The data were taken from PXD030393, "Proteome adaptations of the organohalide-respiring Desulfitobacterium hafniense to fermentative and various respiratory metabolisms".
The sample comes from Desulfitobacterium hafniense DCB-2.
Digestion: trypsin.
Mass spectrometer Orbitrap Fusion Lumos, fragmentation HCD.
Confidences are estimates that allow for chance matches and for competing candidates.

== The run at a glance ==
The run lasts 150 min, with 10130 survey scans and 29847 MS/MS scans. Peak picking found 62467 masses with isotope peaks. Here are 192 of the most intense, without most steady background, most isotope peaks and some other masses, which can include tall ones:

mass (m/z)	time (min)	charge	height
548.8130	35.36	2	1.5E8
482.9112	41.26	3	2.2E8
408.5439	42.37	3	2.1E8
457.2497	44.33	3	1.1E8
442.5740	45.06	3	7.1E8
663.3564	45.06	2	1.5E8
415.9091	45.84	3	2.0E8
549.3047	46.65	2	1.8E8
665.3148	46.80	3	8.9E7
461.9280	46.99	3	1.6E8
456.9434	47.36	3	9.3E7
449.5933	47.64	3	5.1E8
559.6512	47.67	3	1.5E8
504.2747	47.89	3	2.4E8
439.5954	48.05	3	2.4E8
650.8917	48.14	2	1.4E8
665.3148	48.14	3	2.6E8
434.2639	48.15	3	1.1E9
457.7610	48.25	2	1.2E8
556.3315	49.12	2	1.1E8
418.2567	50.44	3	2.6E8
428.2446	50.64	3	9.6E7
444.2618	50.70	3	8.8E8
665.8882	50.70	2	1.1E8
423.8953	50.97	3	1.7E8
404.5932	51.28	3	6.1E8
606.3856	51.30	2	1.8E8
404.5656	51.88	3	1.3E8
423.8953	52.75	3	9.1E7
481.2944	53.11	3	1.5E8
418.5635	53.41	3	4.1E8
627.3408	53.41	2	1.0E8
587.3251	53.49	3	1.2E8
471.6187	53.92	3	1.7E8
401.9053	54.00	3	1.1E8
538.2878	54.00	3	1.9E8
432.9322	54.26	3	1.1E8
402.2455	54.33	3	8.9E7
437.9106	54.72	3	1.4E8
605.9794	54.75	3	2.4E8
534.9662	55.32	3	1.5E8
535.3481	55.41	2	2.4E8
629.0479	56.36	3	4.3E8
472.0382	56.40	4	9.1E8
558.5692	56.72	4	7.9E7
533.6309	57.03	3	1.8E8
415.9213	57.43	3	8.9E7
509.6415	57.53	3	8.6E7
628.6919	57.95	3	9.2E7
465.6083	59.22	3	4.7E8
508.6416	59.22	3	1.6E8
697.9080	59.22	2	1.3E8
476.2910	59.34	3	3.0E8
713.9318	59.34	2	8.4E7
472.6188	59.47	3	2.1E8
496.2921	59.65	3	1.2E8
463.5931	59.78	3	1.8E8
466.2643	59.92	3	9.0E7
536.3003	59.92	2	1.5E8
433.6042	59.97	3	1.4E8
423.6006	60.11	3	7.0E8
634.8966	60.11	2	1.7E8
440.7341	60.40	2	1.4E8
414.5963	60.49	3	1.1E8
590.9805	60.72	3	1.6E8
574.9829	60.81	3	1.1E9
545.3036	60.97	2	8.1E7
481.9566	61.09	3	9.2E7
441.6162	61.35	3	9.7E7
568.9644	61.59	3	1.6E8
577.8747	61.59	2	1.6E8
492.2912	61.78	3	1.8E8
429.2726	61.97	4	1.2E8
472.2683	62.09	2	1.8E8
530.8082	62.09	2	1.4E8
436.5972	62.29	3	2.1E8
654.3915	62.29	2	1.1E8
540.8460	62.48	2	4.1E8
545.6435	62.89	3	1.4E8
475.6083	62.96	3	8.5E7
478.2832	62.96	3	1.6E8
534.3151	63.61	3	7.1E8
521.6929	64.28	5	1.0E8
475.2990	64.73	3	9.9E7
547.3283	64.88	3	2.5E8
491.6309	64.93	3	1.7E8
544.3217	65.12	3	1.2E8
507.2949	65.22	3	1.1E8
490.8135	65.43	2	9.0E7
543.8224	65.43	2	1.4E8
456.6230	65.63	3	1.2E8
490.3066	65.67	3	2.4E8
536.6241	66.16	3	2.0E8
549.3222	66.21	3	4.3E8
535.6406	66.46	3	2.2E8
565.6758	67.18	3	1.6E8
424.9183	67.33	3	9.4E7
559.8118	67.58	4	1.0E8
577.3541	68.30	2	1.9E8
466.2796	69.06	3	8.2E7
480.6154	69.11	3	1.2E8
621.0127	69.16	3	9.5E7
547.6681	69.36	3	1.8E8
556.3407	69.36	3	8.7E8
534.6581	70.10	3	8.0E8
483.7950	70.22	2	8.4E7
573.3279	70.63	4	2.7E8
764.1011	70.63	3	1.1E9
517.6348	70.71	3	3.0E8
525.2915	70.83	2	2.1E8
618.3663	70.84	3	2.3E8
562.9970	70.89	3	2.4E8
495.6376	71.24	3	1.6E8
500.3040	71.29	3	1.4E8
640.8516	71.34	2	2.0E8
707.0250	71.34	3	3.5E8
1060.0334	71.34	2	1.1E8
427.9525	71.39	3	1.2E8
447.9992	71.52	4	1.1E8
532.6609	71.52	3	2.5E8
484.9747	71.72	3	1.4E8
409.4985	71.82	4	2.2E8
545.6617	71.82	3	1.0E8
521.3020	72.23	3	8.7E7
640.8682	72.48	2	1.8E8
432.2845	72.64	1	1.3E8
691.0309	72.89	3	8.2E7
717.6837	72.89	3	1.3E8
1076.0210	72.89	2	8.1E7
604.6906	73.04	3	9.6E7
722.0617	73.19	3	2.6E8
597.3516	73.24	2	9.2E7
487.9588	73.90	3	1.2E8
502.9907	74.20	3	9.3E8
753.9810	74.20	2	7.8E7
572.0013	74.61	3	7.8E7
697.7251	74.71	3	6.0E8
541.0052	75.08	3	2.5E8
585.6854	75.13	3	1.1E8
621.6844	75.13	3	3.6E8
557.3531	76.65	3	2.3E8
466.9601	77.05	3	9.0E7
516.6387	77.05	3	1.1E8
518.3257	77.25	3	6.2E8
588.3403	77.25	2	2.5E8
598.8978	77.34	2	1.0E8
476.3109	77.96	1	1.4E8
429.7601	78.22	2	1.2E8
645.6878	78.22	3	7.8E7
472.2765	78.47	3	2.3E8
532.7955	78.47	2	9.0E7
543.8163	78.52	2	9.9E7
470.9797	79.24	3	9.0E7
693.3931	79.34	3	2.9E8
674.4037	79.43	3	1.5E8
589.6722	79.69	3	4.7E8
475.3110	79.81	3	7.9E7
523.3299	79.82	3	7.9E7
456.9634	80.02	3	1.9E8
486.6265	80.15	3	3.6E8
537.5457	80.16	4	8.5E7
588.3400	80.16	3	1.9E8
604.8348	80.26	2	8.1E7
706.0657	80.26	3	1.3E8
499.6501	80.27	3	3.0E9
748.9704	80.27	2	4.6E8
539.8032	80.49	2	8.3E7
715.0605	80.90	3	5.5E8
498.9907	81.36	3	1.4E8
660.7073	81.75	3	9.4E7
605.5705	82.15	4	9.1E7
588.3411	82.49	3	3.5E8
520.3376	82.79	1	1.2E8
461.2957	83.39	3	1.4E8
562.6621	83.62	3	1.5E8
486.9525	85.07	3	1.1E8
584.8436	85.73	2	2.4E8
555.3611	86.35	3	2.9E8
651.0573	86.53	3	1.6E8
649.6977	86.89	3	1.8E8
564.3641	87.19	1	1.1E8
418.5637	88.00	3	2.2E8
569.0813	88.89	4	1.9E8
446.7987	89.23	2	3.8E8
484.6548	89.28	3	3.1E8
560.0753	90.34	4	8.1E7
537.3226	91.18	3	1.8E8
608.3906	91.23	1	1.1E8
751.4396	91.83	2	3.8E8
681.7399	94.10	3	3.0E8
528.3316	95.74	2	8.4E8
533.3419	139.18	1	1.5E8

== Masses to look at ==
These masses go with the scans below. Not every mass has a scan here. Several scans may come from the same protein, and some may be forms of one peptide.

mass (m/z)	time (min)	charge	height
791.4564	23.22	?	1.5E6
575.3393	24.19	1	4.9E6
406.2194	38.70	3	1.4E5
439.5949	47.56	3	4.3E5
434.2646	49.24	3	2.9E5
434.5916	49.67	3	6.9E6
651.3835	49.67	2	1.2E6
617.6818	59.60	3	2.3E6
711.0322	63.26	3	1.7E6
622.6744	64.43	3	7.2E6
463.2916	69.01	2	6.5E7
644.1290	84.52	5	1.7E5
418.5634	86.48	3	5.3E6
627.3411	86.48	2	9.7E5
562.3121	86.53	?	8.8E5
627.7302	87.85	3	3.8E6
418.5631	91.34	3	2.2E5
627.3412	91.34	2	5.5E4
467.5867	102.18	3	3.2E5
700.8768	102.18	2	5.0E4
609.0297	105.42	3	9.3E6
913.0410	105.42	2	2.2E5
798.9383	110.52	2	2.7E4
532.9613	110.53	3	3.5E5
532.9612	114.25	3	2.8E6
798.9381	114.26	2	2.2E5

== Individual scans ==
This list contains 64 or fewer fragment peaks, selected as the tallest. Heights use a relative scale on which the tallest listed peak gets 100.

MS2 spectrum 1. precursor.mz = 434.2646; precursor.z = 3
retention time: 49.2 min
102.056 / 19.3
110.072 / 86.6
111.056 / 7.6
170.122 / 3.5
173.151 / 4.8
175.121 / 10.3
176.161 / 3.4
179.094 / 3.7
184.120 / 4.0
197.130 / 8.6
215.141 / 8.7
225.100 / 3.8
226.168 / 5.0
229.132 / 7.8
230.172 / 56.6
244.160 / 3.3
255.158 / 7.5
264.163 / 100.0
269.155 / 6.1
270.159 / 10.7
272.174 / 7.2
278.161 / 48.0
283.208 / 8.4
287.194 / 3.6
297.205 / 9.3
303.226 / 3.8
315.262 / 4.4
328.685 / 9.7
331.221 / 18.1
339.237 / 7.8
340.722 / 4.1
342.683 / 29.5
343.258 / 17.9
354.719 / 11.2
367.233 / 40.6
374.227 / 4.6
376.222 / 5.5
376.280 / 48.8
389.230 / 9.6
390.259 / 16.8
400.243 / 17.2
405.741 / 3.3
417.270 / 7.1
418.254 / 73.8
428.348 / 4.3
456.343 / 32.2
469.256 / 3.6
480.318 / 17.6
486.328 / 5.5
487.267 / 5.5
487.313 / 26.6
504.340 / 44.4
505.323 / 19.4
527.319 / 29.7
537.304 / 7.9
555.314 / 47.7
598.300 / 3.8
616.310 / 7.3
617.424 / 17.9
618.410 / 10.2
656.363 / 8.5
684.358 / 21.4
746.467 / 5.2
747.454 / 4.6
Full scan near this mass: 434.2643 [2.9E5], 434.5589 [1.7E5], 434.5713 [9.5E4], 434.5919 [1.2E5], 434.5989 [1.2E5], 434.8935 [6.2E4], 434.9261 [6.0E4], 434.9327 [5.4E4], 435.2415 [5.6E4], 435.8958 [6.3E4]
Best hit: (+229.16)-TSHEIQK(+229.16)
Conf.: 99%
Close rivals: none
Protein: Pyruvate:ferredoxin oxidoreductase (Dhaf_0054, B8FY18)
Fragment matches:
376.280	y1
504.340	y2
617.424	y3
746.467	y4
331.221	b1
418.254	b2
555.314	b3
278.161	b3²⁺
684.358	b4
342.683	b4²⁺
486.328	y2-H2O
487.313	y2-NH3
244.160	y2-NH3²⁺
400.243	b2-H2O
537.304	b3-H2O
269.155	b3-H2O²⁺
303.226	a1
390.259	a2
527.319	a3
656.363	a4
225.100	internal SH
102.056	imm E
110.072	imm H
230.172	intact tag

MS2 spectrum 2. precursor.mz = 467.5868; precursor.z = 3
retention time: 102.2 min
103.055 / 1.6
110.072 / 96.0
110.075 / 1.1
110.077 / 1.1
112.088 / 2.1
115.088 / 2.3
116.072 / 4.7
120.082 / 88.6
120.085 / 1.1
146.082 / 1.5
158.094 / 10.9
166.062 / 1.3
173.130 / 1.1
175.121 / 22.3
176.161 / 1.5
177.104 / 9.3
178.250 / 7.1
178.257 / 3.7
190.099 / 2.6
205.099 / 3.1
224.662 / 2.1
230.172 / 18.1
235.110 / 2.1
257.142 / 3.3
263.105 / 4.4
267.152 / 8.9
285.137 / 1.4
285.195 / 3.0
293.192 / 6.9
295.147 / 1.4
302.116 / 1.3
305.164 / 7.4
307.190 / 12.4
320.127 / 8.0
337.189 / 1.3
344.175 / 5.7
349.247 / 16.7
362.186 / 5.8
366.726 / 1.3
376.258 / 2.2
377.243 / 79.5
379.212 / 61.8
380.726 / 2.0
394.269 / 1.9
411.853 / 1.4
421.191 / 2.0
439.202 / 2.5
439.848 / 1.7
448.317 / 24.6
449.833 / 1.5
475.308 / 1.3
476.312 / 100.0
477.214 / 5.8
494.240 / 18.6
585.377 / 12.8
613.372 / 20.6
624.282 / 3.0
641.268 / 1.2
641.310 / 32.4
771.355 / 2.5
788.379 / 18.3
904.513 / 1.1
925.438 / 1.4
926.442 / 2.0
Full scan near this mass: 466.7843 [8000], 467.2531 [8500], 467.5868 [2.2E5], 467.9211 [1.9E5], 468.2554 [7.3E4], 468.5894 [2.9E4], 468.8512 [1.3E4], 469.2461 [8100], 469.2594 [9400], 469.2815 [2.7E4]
Best hit: (+229.16)-FVHFFDGFR
Conf.: 99%
Close rivals: none
Protein: Pyruvate:ferredoxin oxidoreductase (Dhaf_0054, B8FY18)
Fragment matches:
175.121	y1
379.212	y3
494.240	y4
641.310	y5
788.379	y6
925.438	y7
377.243	b1
476.312	b2
613.372	b3
307.190	b3²⁺
380.726	b4²⁺
158.094	y1-NH3
305.164	y2-NH3
362.186	y3-NH3
477.214	y4-NH3
624.282	y5-NH3
771.355	y6-NH3
349.247	a1
448.317	a2
585.377	a3
177.104	internal GF-CO
205.099	internal GF
235.110	internal FD-CO
257.142	internal HF-CO
263.105	internal FD
267.152	internal FF-CO
285.137	internal HF
295.147	internal FF
320.127	internal FDG
110.072	imm H
112.088	imm R-NH3
120.082	imm F
230.172	intact tag

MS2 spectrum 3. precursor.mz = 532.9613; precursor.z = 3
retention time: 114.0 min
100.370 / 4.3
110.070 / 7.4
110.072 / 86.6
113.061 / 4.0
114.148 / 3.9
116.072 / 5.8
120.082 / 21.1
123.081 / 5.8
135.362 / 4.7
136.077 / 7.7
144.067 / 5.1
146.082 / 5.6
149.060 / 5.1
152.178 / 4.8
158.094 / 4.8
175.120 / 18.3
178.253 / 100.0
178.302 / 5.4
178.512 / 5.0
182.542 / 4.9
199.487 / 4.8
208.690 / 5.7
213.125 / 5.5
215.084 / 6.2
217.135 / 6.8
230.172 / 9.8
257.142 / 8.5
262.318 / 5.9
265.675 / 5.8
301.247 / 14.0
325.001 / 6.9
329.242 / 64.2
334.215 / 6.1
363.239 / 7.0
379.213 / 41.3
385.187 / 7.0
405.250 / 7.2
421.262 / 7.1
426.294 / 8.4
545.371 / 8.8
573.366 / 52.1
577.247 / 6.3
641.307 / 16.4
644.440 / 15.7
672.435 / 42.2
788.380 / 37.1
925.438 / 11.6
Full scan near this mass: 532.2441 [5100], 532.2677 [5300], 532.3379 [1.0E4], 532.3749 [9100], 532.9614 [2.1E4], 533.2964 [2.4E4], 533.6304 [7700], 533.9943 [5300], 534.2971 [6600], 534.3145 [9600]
Compared with scan 2, the neutral mass is about 196.12 Da heavier. Shared peaks include that scan's y1, y3, y5, y6 and y7. Shifted by that mass, divided by the ion's charge: that scan's b1 to 573.366 (b3 here), b2 to 672.435 (b4 here), b3²⁺ to 405.250 (b5²⁺ here).
Best hit: (+229.16)-VPFVHFFDGFR
Conf.: 99%
Close rivals: none
Protein: Pyruvate:ferredoxin oxidoreductase (Dhaf_0054, B8FY18)
Fragment matches:
175.120	y1
379.213	y3
641.307	y5
788.380	y6
925.438	y7
329.242	b1
426.294	b2
573.366	b3
672.435	b4
405.250	b5²⁺
158.094	y1-NH3
301.247	a1
545.371	a3
644.440	a4
110.072	imm H
120.082	imm F
230.172	intact tag

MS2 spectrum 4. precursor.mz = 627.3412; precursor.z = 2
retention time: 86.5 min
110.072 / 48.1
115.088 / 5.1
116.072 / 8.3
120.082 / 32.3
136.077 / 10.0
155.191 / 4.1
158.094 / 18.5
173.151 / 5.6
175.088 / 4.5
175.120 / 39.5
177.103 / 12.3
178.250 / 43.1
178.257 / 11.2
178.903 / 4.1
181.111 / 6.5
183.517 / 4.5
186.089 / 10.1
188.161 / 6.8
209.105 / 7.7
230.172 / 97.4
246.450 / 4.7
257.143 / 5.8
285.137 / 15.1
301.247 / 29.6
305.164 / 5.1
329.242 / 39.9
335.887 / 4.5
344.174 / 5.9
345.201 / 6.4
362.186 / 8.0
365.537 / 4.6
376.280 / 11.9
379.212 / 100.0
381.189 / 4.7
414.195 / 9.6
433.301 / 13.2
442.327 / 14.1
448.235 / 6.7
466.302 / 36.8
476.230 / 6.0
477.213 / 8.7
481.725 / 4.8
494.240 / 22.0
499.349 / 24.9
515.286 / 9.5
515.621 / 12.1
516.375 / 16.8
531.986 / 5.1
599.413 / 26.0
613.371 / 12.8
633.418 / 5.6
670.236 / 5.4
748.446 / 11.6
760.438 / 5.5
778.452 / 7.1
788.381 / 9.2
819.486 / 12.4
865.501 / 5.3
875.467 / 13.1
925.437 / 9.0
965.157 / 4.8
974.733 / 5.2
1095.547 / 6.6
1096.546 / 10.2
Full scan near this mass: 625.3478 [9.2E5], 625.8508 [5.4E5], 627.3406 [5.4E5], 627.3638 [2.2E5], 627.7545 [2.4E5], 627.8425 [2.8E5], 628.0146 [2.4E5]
Against scan 2, this peptide measures about 147.07 Da lighter. Shared peaks include that scan's y1, y3, y4, y6 and y7. Moved by the same mass: that scan's b2 to 329.242 (b1 here), b3 to 466.302 (b2 here).
Best hit: (+229.16)-VHFFDGFR
Conf.: 98%
Close rivals: none
Protein: Pyruvate:ferredoxin oxidoreductase (Dhaf_0054, B8FY18)
Fragment matches:
175.120	y1
379.212	y3
494.240	y4
788.381	y6
925.437	y7
329.242	b1
466.302	b2
613.371	b3
760.438	b4
875.467	b5
158.094	y1-NH3
305.164	y2-NH3
362.186	y3-NH3
476.230	y4-H2O
477.213	y4-NH3
301.247	a1
257.143	internal HF-CO
285.137	internal HF
110.072	imm H
120.082	imm F
230.172	intact tag

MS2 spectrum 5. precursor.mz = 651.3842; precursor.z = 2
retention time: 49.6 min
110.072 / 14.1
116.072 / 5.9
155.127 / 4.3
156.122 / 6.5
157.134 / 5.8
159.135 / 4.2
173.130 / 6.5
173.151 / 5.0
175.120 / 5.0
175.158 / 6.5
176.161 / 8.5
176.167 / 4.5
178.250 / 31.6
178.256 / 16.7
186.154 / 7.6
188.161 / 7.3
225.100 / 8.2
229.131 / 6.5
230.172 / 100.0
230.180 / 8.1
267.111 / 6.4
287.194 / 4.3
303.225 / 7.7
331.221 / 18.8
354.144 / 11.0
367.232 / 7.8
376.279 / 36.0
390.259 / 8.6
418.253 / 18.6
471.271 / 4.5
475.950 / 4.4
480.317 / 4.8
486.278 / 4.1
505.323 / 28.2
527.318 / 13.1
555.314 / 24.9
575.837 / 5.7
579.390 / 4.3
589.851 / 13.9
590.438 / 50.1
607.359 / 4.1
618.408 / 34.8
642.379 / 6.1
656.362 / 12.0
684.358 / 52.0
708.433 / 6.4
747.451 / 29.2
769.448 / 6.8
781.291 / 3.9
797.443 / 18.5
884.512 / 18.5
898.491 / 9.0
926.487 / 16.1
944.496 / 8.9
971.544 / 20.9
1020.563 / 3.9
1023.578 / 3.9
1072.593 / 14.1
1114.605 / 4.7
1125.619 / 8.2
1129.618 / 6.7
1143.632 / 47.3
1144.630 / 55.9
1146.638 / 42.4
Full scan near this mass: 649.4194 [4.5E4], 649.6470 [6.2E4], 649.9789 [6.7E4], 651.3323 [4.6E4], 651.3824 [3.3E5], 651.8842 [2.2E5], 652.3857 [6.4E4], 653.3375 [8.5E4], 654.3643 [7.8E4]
Relative to scan 1, this peptide measures about 0.98 Da heavier. The peaks in common include scan 1's b1, b2, b3, b4 and y1. Shifted by that mass: scan 1's y2 to 505.323, y3 to 618.408, y4 to 747.451.
Best hit: (+229.16)-TSHEIQ(+0.98)K(+229.16)
Conf.: 99%
Close rivals: none
Protein: Pyruvate:ferredoxin oxidoreductase (Dhaf_0054, B8FY18)
Fragment matches:
376.279	y1
505.323	y2
618.408	y3
747.451	y4
884.512	y5
971.544	y6
486.278	y6²⁺
331.221	b1
418.253	b2
555.314	b3
684.358	b4
797.443	b5
926.487	b6
303.225	a1
390.259	a2
527.318	a3
656.362	a4
769.448	a5
898.491	a6
642.379	prec-H2O²⁺
354.144	internal SHE
110.072	imm H
230.172	intact tag

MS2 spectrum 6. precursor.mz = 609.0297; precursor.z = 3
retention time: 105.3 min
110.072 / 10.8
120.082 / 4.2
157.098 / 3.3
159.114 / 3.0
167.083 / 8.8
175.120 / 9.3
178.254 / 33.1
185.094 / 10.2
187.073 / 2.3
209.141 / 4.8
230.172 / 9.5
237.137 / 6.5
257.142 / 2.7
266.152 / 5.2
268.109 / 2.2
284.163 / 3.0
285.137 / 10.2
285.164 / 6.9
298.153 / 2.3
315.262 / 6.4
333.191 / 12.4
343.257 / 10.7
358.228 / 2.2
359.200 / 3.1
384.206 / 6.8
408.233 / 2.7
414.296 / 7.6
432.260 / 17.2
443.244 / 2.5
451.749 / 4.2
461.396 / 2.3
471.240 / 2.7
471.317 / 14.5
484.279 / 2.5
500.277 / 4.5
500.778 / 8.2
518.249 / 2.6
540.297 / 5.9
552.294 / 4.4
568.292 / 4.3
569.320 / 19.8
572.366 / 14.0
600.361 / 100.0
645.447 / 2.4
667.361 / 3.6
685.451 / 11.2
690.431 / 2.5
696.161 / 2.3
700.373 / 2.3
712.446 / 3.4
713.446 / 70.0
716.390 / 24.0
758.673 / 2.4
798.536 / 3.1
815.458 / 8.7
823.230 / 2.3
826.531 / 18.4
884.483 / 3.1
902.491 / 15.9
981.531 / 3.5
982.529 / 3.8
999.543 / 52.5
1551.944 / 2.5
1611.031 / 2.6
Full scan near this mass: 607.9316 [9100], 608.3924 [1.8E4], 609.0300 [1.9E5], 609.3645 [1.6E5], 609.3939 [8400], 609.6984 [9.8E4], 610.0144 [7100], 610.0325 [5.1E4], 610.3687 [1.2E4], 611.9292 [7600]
Best hit: (+229.16)-IAGELLPSVFHVSAR
Conf.: 99%
Close rivals: none
Protein: Pyruvate:ferredoxin oxidoreductase (Dhaf_0054, B8FY18)
Fragment matches:
175.120	y1
333.191	y3
432.260	y4
569.320	y5
285.164	y5²⁺
716.390	y6
815.458	y7
408.233	y7²⁺
902.491	y8
451.749	y8²⁺
999.543	y9
500.277	y9²⁺
343.257	b1
414.296	b2
471.317	b3
600.361	b4
713.446	b5
826.531	b6
552.294	y5-NH3
884.483	y8-H2O
981.531	y9-H2O
315.262	a1
572.366	a4
685.451	a5
798.536	a6
157.098	internal PS-CO
167.083	internal PS-H2O
185.094	internal PS
187.073	internal GE
209.141	internal HV-CO
237.137	internal HV
257.142	internal FH-CO
266.152	internal PSV-H2O
284.163	internal PSV
285.137	internal FH
384.206	internal VFH
471.240	internal SVFH
568.292	internal PSVFH
667.361	internal PSVFHV
110.072	imm H
120.082	imm F
230.172	intact tag
982.529	y9-H2O+i

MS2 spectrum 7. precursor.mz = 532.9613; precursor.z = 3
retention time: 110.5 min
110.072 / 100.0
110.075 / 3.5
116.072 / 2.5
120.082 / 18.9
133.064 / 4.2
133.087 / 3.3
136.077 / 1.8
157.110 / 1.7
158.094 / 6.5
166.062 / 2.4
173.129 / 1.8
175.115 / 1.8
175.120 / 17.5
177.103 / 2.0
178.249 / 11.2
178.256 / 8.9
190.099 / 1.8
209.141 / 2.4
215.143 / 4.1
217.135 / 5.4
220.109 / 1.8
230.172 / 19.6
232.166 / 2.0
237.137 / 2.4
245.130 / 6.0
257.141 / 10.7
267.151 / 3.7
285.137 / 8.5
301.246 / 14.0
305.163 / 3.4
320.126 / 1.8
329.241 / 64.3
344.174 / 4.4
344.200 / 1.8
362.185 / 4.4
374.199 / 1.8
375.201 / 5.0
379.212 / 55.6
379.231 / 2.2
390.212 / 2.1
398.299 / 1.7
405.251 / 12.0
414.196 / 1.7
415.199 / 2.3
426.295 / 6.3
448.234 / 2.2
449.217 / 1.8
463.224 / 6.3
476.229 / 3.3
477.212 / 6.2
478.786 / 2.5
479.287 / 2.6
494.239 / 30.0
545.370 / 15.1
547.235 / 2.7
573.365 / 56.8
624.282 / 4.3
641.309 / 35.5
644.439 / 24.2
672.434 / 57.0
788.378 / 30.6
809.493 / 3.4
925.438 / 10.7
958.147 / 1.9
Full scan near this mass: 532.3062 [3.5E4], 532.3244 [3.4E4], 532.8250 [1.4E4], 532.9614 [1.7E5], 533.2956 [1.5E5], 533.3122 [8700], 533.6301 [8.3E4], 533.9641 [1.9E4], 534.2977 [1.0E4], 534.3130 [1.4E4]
Same precursor as scan 3, but 4 min earlier. Shared peaks include scan 3's b3, b4, b5²⁺, y1, y3, y5, y6 and y7.
Best hit: (+229.16)-VPFVHFFDGFR
Conf.: 99%
Close rivals: none
Protein: Pyruvate:ferredoxin oxidoreductase (Dhaf_0054, B8FY18)
Fragment matches:
175.120	y1
379.212	y3
494.239	y4
641.309	y5
788.378	y6
925.438	y7
463.224	y7²⁺
329.241	b1
426.295	b2
573.365	b3
672.434	b4
809.493	b5
405.251	b5²⁺
478.786	b6²⁺
157.110	y1-H2O
158.094	y1-NH3
305.163	y2-NH3
362.185	y3-NH3
476.229	y4-H2O
477.212	y4-NH3
624.282	y5-NH3
301.246	a1
398.299	a2
545.370	a3
644.439	a4
209.141	internal VH-CO
217.135	internal PF-CO
237.137	internal VH
245.130	internal PF
257.141	internal HF-CO
285.137	internal HF
320.126	internal FDG
344.200	internal PFV
547.235	internal HFFD
110.072	imm H
120.082	imm F
230.172	intact tag
479.287	b6²⁺+i

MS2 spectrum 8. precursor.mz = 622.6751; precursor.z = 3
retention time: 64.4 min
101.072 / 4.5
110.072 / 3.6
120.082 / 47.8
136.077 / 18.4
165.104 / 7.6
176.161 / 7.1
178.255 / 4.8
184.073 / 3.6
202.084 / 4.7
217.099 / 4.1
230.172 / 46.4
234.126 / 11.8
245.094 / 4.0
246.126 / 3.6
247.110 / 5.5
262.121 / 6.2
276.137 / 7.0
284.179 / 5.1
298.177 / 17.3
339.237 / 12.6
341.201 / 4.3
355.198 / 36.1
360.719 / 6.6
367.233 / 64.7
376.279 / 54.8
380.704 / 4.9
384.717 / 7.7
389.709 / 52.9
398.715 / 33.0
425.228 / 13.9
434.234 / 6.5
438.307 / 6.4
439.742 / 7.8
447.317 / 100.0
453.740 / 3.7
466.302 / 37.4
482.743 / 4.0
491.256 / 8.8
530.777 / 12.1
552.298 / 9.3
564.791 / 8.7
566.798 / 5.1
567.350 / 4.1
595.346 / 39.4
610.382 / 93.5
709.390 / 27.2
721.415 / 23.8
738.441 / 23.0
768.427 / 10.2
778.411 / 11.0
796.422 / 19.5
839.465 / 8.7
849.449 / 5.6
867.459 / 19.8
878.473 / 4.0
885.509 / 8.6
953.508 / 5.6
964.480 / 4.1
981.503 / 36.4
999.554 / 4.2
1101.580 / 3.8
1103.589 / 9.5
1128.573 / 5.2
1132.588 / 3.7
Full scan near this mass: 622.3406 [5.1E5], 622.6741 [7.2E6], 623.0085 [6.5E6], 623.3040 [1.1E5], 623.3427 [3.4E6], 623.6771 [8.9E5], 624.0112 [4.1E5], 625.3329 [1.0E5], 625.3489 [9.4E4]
Best hit: (+229.16)-HVENSANFQYAK(+229.16)
Conf.: 99%
Close rivals: none
Protein: Transcriptional regulator, MarR family (Dhaf_2244, B8FSR4)
Fragment matches:
376.279	y1
447.317	y2
610.382	y3
738.441	y4
885.509	y5
999.554	y6
367.233	b1
466.302	b2
595.346	b3
298.177	b3²⁺
709.390	b4
355.198	b4²⁺
796.422	b5
398.715	b5²⁺
867.459	b6
434.234	b6²⁺
981.503	b7
491.256	b7²⁺
1128.573	b8
564.791	b8²⁺
721.415	y4-NH3
778.411	b5-H2O
389.709	b5-H2O²⁺
849.449	b6-H2O
425.228	b6-H2O²⁺
964.480	b7-NH3
482.743	b7-NH3²⁺
339.237	a1
438.307	a2
567.350	a3
768.427	a5
839.465	a6
953.508	a7
184.073	internal NS-H2O
202.084	internal NS
234.126	internal NF-CO
262.121	internal NF
276.137	internal FQ
101.072	imm Q
110.072	imm H
120.082	imm F
136.077	imm Y
230.172	intact tag

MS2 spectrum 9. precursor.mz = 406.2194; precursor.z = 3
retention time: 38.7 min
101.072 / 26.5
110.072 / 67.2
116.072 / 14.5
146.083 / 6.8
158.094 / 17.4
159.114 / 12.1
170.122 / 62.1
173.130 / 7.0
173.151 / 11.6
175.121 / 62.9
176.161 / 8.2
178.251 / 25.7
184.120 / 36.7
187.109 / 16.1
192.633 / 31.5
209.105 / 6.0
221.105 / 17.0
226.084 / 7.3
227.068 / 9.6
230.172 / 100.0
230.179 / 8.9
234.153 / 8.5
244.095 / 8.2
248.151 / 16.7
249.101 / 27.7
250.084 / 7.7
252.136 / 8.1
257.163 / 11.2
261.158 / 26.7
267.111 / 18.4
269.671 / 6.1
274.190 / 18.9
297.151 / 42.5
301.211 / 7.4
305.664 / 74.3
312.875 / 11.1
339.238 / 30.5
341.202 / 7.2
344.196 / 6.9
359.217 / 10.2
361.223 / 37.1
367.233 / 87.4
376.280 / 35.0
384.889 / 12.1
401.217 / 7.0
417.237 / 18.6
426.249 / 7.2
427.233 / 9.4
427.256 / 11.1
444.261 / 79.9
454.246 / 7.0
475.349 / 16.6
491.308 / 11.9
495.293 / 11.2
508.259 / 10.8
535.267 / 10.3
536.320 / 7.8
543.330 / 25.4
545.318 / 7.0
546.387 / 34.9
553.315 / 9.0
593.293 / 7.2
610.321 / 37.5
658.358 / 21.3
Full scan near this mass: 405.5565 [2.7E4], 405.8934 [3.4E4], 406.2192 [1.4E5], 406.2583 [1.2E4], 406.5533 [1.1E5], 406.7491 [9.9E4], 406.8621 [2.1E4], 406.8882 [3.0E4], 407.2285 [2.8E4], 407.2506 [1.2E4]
Best hit: (+229.16)-HQDVM(+15.99)SVR
Conf.: 99%
Close rivals: none
Protein: Pyruvate:ferredoxin oxidoreductase (Dhaf_0054, B8FY18)
Fragment matches:
175.121	y1
274.190	y2
361.223	y3
508.259	y4
367.233	b1
184.120	b1²⁺
495.293	b2
248.151	b2²⁺
610.321	b3
305.664	b3²⁺
158.094	y1-NH3
257.163	y2-NH3
344.196	y3-NH3
444.261	y4-CH4SO
543.330	y5-CH4SO
658.358	y6-CH4SO
593.293	b3-NH3
297.151	b3-NH3²⁺
339.238	a1
384.889	prec-CH4SO³⁺
159.114	internal SV-CO
187.109	internal SV
244.095	internal QD
101.072	imm Q
110.072	imm H
230.172	intact tag

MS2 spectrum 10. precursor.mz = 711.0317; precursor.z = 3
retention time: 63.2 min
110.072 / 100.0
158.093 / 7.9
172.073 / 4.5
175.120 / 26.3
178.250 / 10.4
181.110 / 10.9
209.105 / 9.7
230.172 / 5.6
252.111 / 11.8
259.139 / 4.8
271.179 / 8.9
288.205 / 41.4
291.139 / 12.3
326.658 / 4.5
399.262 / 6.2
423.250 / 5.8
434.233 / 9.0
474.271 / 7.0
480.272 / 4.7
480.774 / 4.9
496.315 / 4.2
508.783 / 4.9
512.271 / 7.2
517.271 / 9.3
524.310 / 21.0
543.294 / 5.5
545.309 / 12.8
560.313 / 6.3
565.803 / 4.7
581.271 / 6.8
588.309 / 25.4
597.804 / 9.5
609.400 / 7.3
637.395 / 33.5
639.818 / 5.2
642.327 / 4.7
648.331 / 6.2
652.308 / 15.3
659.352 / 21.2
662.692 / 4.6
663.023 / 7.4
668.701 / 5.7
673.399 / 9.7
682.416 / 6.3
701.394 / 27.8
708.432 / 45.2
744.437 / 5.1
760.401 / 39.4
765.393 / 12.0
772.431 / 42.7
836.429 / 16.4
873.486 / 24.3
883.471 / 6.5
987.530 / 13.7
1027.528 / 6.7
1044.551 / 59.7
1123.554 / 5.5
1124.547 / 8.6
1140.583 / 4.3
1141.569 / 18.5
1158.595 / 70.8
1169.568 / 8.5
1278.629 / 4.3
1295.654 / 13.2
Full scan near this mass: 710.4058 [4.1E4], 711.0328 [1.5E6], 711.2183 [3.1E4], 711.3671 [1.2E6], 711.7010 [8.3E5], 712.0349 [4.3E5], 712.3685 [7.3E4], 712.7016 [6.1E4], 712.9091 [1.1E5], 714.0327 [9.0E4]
Best hit: (+229.16)-GM(+15.99)M(+15.99)ALAHNGNLTNAGELR
Conf.: 99%
Close rivals: none
Protein: Amidophosphoribosyltransferase (purF, B8FP02)
Fragment matches:
175.120	y1
288.205	y2
474.271	y4
545.309	y5
659.352	y6
760.401	y7
873.486	y8
987.530	y9
1044.551	y10
1158.595	y11
1295.654	y12
648.331	y12²⁺
434.233	b2
581.271	b3
652.308	b4
765.393	b5
836.429	b6
158.093	y1-NH3
271.179	y2-NH3
642.327	y6-NH3
1027.528	y10-NH3
1140.583	y11-H2O
1141.569	y11-NH3
1278.629	y12-NH3
639.818	y12-NH3²⁺
517.271	b3-CH4SO
588.309	b4-CH4SO
701.394	b5-CH4SO
772.431	b6-CH4SO
172.073	internal NG
181.110	internal AH-CO
209.105	internal AH
252.111	internal HN
110.072	imm H
230.172	intact tag

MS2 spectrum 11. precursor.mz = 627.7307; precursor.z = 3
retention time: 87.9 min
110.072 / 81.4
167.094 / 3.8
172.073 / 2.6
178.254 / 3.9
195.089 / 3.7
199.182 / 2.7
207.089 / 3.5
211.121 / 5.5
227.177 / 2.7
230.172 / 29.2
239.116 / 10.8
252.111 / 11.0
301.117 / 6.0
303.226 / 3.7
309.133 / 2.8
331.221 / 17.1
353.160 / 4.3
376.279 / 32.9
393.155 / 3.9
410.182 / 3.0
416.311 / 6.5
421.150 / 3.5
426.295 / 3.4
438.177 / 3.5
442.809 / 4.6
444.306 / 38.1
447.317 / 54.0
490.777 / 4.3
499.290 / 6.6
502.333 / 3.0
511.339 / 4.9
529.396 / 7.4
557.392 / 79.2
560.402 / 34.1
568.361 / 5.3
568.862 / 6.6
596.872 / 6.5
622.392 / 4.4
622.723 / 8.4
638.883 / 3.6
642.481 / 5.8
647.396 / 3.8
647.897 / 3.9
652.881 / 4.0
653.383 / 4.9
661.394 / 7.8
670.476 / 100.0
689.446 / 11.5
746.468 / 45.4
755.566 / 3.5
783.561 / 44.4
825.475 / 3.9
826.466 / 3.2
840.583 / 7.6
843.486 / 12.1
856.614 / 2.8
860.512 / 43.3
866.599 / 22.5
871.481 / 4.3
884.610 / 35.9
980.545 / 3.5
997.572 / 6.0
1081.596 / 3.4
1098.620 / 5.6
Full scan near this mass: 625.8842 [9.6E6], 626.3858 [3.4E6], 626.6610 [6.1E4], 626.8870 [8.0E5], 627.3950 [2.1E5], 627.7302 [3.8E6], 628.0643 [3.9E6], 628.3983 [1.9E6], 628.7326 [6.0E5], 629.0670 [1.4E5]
Best hit: (+229.16)-TIILITHNGEIAK(+229.16)
Conf.: 50%
Close rivals: (+229.16)-TIIIITHNGEIAK(+229.16) - 50%
Protein: a variant or close relative of ABC transporter related (Dhaf_2657, B8FW71)
Fragment matches for the leading candidate:
376.279	y1
447.317	y2
560.402	y3
689.446	y4
746.468	y5
860.512	y6
997.572	y7
499.290	y7²⁺
1098.620	y8
331.221	b1
444.306	b2
557.392	b3
670.476	b4
783.561	b5
884.610	b6
511.339	b7²⁺
568.361	b8²⁺
596.872	b9²⁺
661.394	b10²⁺
843.486	y6-NH3
980.545	y7-NH3
490.777	y7-NH3²⁺
1081.596	y8-NH3
426.295	b2-H2O
866.599	b6-H2O
502.333	b7-H2O²⁺
652.881	b10-NH3²⁺
303.226	a1
416.311	a2
529.396	a3
642.481	a4
755.566	a5
856.614	a6
172.073	internal NG
199.182	internal II-CO
211.121	internal TH-CO
227.177	internal II
239.116	internal TH
252.111	internal HN
301.117	internal NGE
309.133	internal HNG
353.160	internal THN
410.182	internal THNG
438.177	internal HNGE
110.072	imm H
230.172	intact tag
568.862	b8²⁺+i
653.383	b10-NH3²⁺+i

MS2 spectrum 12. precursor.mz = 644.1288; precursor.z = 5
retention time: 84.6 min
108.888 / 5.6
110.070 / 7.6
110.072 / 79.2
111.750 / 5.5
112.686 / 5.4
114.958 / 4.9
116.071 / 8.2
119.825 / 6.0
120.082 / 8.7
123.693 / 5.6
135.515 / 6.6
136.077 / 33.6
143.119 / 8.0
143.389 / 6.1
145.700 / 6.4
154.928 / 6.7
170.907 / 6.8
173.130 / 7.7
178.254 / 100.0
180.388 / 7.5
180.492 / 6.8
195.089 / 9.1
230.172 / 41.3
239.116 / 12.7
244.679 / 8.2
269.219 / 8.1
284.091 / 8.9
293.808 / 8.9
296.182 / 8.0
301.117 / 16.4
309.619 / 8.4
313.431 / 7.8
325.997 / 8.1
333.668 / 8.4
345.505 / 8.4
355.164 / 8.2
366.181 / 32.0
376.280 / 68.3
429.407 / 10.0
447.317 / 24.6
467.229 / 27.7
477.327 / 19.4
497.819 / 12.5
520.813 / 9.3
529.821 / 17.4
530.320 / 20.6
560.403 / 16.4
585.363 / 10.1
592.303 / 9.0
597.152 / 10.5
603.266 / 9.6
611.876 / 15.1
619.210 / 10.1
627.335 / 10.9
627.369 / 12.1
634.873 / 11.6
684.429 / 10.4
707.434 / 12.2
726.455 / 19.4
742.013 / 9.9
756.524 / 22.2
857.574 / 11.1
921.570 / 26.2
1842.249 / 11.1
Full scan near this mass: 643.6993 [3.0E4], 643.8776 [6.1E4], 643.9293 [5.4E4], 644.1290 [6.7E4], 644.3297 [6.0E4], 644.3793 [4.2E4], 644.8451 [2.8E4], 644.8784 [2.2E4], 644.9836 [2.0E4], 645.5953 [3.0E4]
Best hit: none found

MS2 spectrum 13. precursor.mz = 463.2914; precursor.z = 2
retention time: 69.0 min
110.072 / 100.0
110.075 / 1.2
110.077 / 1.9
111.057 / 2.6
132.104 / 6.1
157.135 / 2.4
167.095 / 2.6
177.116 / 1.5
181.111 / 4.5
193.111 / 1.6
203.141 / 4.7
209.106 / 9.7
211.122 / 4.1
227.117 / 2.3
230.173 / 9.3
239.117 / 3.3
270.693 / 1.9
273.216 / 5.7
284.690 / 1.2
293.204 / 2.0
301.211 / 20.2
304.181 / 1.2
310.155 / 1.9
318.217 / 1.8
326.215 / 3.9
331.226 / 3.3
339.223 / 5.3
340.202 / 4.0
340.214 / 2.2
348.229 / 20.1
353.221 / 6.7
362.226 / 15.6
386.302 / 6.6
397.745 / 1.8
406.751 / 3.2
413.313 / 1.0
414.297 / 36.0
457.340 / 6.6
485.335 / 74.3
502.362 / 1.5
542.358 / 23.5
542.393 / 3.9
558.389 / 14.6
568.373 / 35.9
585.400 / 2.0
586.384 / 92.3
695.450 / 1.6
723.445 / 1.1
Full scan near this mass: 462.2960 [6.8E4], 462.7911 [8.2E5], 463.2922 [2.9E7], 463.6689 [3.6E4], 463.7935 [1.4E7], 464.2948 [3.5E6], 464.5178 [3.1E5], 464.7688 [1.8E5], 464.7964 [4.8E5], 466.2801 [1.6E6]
Best hit: (+229.16)-ALATHAL
Conf.: 98%
Close rivals: none
Protein: Pyruvate:ferredoxin oxidoreductase (Dhaf_0054, B8FY18)
Fragment matches:
132.104	y1
203.141	y2
340.202	y3
301.211	b1
414.297	b2
485.335	b3
586.384	b4
723.445	b5
362.226	b5²⁺
397.745	b6²⁺
568.373	b4-H2O
353.221	b5-H2O²⁺
273.216	a1
386.302	a2
457.340	a3
558.389	a4
695.450	a5
181.111	internal HA-CO
209.106	internal HA
211.122	internal TH-CO
239.117	internal TH
310.155	internal ATH
110.072	imm H
230.173	intact tag

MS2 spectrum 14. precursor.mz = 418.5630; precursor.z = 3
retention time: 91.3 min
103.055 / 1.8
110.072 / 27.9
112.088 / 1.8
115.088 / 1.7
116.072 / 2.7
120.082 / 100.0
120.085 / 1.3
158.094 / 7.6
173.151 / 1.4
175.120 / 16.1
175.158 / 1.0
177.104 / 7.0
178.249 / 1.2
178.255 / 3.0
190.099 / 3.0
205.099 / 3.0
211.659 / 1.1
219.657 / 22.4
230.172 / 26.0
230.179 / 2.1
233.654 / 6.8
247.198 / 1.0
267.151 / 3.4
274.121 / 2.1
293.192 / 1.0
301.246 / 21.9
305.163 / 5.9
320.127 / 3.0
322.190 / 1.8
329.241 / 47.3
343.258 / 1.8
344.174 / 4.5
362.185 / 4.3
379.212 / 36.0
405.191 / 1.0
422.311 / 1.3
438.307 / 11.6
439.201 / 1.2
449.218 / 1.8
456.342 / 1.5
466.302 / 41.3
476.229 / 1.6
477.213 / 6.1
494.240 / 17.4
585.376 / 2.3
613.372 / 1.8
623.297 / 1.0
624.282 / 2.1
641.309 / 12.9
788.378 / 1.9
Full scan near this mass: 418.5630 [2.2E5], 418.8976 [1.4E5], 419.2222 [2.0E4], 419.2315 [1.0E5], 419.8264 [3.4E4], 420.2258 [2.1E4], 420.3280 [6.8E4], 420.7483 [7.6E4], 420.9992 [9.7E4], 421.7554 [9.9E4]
Same neutral mass as scan 4, at another charge, but 5 min later. Shared peaks include scan 4's b1, b2, b3, y1, y3, y4 and y6.
Best hit: (+229.16)-VHFFDGFR
Conf.: 99%
Close rivals: none
Protein: Pyruvate:ferredoxin oxidoreductase (Dhaf_0054, B8FY18)
Fragment matches:
175.120	y1
322.190	y2
379.212	y3
494.240	y4
641.309	y5
788.378	y6
329.241	b1
466.302	b2
233.654	b2²⁺
613.372	b3
158.094	y1-NH3
305.163	y2-NH3
362.185	y3-NH3
476.229	y4-H2O
477.213	y4-NH3
623.297	y5-H2O
624.282	y5-NH3
301.246	a1
438.307	a2
585.376	a3
177.104	internal GF-CO
205.099	internal GF
320.127	internal FDG
110.072	imm H
112.088	imm R-NH3
120.082	imm F
230.172	intact tag

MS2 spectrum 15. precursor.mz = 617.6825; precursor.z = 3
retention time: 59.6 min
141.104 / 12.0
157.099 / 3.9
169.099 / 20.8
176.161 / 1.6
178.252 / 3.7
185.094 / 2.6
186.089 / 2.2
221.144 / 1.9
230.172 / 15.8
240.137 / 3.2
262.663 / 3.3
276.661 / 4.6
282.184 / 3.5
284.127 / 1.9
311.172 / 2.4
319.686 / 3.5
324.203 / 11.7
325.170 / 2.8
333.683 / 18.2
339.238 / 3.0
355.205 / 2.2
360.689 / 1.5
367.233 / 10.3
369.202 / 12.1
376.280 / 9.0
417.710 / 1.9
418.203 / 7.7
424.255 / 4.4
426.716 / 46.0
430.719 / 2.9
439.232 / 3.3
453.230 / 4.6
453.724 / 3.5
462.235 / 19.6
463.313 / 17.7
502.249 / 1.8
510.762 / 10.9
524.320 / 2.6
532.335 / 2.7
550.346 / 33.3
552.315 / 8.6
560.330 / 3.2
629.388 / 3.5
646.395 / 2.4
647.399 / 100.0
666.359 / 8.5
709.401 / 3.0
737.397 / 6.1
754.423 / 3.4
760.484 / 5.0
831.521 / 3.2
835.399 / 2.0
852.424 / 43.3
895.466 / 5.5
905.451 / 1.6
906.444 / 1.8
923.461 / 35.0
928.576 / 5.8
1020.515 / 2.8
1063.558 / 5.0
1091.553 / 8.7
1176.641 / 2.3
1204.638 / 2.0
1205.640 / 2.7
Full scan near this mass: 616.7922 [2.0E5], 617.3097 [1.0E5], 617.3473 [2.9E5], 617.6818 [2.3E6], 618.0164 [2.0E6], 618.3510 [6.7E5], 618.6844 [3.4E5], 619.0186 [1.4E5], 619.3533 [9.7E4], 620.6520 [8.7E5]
Best hit: (+229.16)-HGQNADAPALPSSK(+229.16)
Conf.: 99%
Close rivals: none
Protein: Dimethylsulfoxide reductase, chain B (Dhaf_4569, B8FWS2)
Fragment matches:
376.280	y1
463.313	y2
550.346	y3
647.399	y4
324.203	y4²⁺
760.484	y5
831.521	y6
928.576	y7
367.233	b1
424.255	b2
552.315	b3
276.661	b3²⁺
666.359	b4
333.683	b4²⁺
737.397	b5
369.202	b5²⁺
852.424	b6
426.716	b6²⁺
923.461	b7
462.235	b7²⁺
1020.515	b8
510.762	b8²⁺
1091.553	b9
1204.638	b10
532.335	y3-H2O
629.388	y4-H2O
325.170	b4-NH3²⁺
360.689	b5-NH3²⁺
835.399	b6-NH3
417.710	b6-H2O²⁺
418.203	b6-NH3²⁺
905.451	b7-H2O
906.444	b7-NH3
453.230	b7-H2O²⁺
453.724	b7-NH3²⁺
502.249	b8-NH3²⁺
339.238	a1
524.320	a3
709.401	a5
895.466	a7
1063.558	a9
1176.641	a10
141.104	internal AP-CO
157.099	internal PS-CO
169.099	internal AP
185.094	internal PS
186.089	internal GQ
240.137	internal APA
282.184	internal PAL
284.127	internal DAP
230.172	intact tag
1205.640	b10+i

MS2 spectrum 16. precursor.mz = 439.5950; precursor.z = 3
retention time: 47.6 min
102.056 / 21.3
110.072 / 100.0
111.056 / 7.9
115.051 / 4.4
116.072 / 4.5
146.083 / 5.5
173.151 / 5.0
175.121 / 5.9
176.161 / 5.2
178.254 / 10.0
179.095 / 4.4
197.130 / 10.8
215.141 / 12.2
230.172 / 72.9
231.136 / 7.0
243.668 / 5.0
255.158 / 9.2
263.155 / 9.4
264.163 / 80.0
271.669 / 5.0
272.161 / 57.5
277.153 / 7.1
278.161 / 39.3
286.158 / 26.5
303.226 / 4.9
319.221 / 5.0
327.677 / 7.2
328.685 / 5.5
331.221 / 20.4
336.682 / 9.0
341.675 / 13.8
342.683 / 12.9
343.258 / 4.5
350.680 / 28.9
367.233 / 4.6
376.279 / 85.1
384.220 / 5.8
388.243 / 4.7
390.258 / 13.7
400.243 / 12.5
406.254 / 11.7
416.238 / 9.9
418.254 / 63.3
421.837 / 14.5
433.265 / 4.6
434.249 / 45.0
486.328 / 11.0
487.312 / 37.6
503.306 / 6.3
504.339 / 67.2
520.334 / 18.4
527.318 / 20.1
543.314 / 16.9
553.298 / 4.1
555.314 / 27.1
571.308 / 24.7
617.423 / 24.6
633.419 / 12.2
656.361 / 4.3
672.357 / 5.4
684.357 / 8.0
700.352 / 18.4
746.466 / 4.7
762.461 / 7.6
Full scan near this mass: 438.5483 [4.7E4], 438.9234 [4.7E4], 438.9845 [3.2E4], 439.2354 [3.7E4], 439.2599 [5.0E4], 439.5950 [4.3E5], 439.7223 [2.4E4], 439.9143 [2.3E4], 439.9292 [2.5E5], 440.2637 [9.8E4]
Against scan 1, the neutral mass is about 15.99 Da heavier. Shared peaks include that scan's b1, b2, y1, y2, y3 and y4. Shifted by that mass, divided by the ion's charge: scan 1's b3 to 571.308, b3²⁺ to 286.158, b4 to 700.352, b4²⁺ to 350.680.
Best hit: (+229.16)-TSH(+15.99)EIQK(+229.16)
Conf.: 75%
Close rivals: none
Protein: Pyruvate:ferredoxin oxidoreductase (Dhaf_0054, B8FY18), if the peptide is right
Fragment matches:
376.279	y1
504.339	y2
617.423	y3
746.466	y4
331.221	b1
418.254	b2
571.308	b3
286.158	b3²⁺
700.352	b4
350.680	b4²⁺
486.328	y2-H2O
487.312	y2-NH3
400.243	b2-H2O
553.298	b3-H2O
277.153	b3-H2O²⁺
341.675	b4-H2O²⁺
303.226	a1
390.258	a2
543.314	a3
672.357	a4
102.056	imm E
110.072	imm H
230.172	intact tag

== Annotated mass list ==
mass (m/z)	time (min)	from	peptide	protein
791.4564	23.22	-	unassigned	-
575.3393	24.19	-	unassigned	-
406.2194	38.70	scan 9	(+229.16)-HQDVM(+15.99)SVR	Pyruvate:ferredoxin oxidoreductase (B8FY18)
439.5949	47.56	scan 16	(+229.16)-TSH(+15.99)EIQK(+229.16) (uncertain)	Pyruvate:ferredoxin oxidoreductase (B8FY18), if the peptide is right
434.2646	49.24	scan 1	(+229.16)-TSHEIQK(+229.16)	Pyruvate:ferredoxin oxidoreductase (B8FY18)
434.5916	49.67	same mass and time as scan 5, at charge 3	(+229.16)-TSHEIQ(+0.98)K(+229.16)	Pyruvate:ferredoxin oxidoreductase (B8FY18)
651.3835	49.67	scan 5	(+229.16)-TSHEIQ(+0.98)K(+229.16)	Pyruvate:ferredoxin oxidoreductase (B8FY18)
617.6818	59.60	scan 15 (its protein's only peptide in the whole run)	(+229.16)-HGQNADAPALPSSK(+229.16)	Dimethylsulfoxide reductase, chain B (B8FWS2) (rests on one peptide)
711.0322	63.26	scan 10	(+229.16)-GM(+15.99)M(+15.99)ALAHNGNLTNAGELR	purF
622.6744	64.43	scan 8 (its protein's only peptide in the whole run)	(+229.16)-HVENSANFQYAK(+229.16)	Transcriptional regulator, MarR family (B8FSR4) (rests on one peptide)
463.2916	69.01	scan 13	(+229.16)-ALATHAL	Pyruvate:ferredoxin oxidoreductase (B8FY18)
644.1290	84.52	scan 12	unassigned	-
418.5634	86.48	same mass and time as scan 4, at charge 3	(+229.16)-VHFFDGFR	Pyruvate:ferredoxin oxidoreductase (B8FY18)
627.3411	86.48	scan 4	(+229.16)-VHFFDGFR	Pyruvate:ferredoxin oxidoreductase (B8FY18)
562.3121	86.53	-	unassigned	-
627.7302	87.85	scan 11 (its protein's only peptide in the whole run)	(+229.16)-TIILITHNGEIAK(+229.16) (I or L uncertain)	a variant or close relative of ABC transporter related (B8FW71) (rests on one peptide)
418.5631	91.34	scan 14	(+229.16)-VHFFDGFR	Pyruvate:ferredoxin oxidoreductase (B8FY18)
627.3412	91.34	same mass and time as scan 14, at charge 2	(+229.16)-VHFFDGFR	Pyruvate:ferredoxin oxidoreductase (B8FY18)
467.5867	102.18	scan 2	(+229.16)-FVHFFDGFR	Pyruvate:ferredoxin oxidoreductase (B8FY18)
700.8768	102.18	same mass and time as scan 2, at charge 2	(+229.16)-FVHFFDGFR	Pyruvate:ferredoxin oxidoreductase (B8FY18)
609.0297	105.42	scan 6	(+229.16)-IAGELLPSVFHVSAR	Pyruvate:ferredoxin oxidoreductase (B8FY18)
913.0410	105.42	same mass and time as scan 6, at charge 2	(+229.16)-IAGELLPSVFHVSAR	Pyruvate:ferredoxin oxidoreductase (B8FY18)
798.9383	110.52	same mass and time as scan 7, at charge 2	(+229.16)-VPFVHFFDGFR	Pyruvate:ferredoxin oxidoreductase (B8FY18)
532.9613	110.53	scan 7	(+229.16)-VPFVHFFDGFR	Pyruvate:ferredoxin oxidoreductase (B8FY18)
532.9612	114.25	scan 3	(+229.16)-VPFVHFFDGFR	Pyruvate:ferredoxin oxidoreductase (B8FY18)
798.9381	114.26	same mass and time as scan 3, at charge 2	(+229.16)-VPFVHFFDGFR	Pyruvate:ferredoxin oxidoreductase (B8FY18)

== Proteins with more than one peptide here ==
- Scans 1, 2, 3, 4, 5, 6, 7, 9, 13 and 14: 7 peptides of Pyruvate:ferredoxin oxidoreductase (Dhaf_0054, B8FY18). These scans cover residues 99-120, 126-133 and 164-181 of its 1176 residues. Scan 16 may belong here too.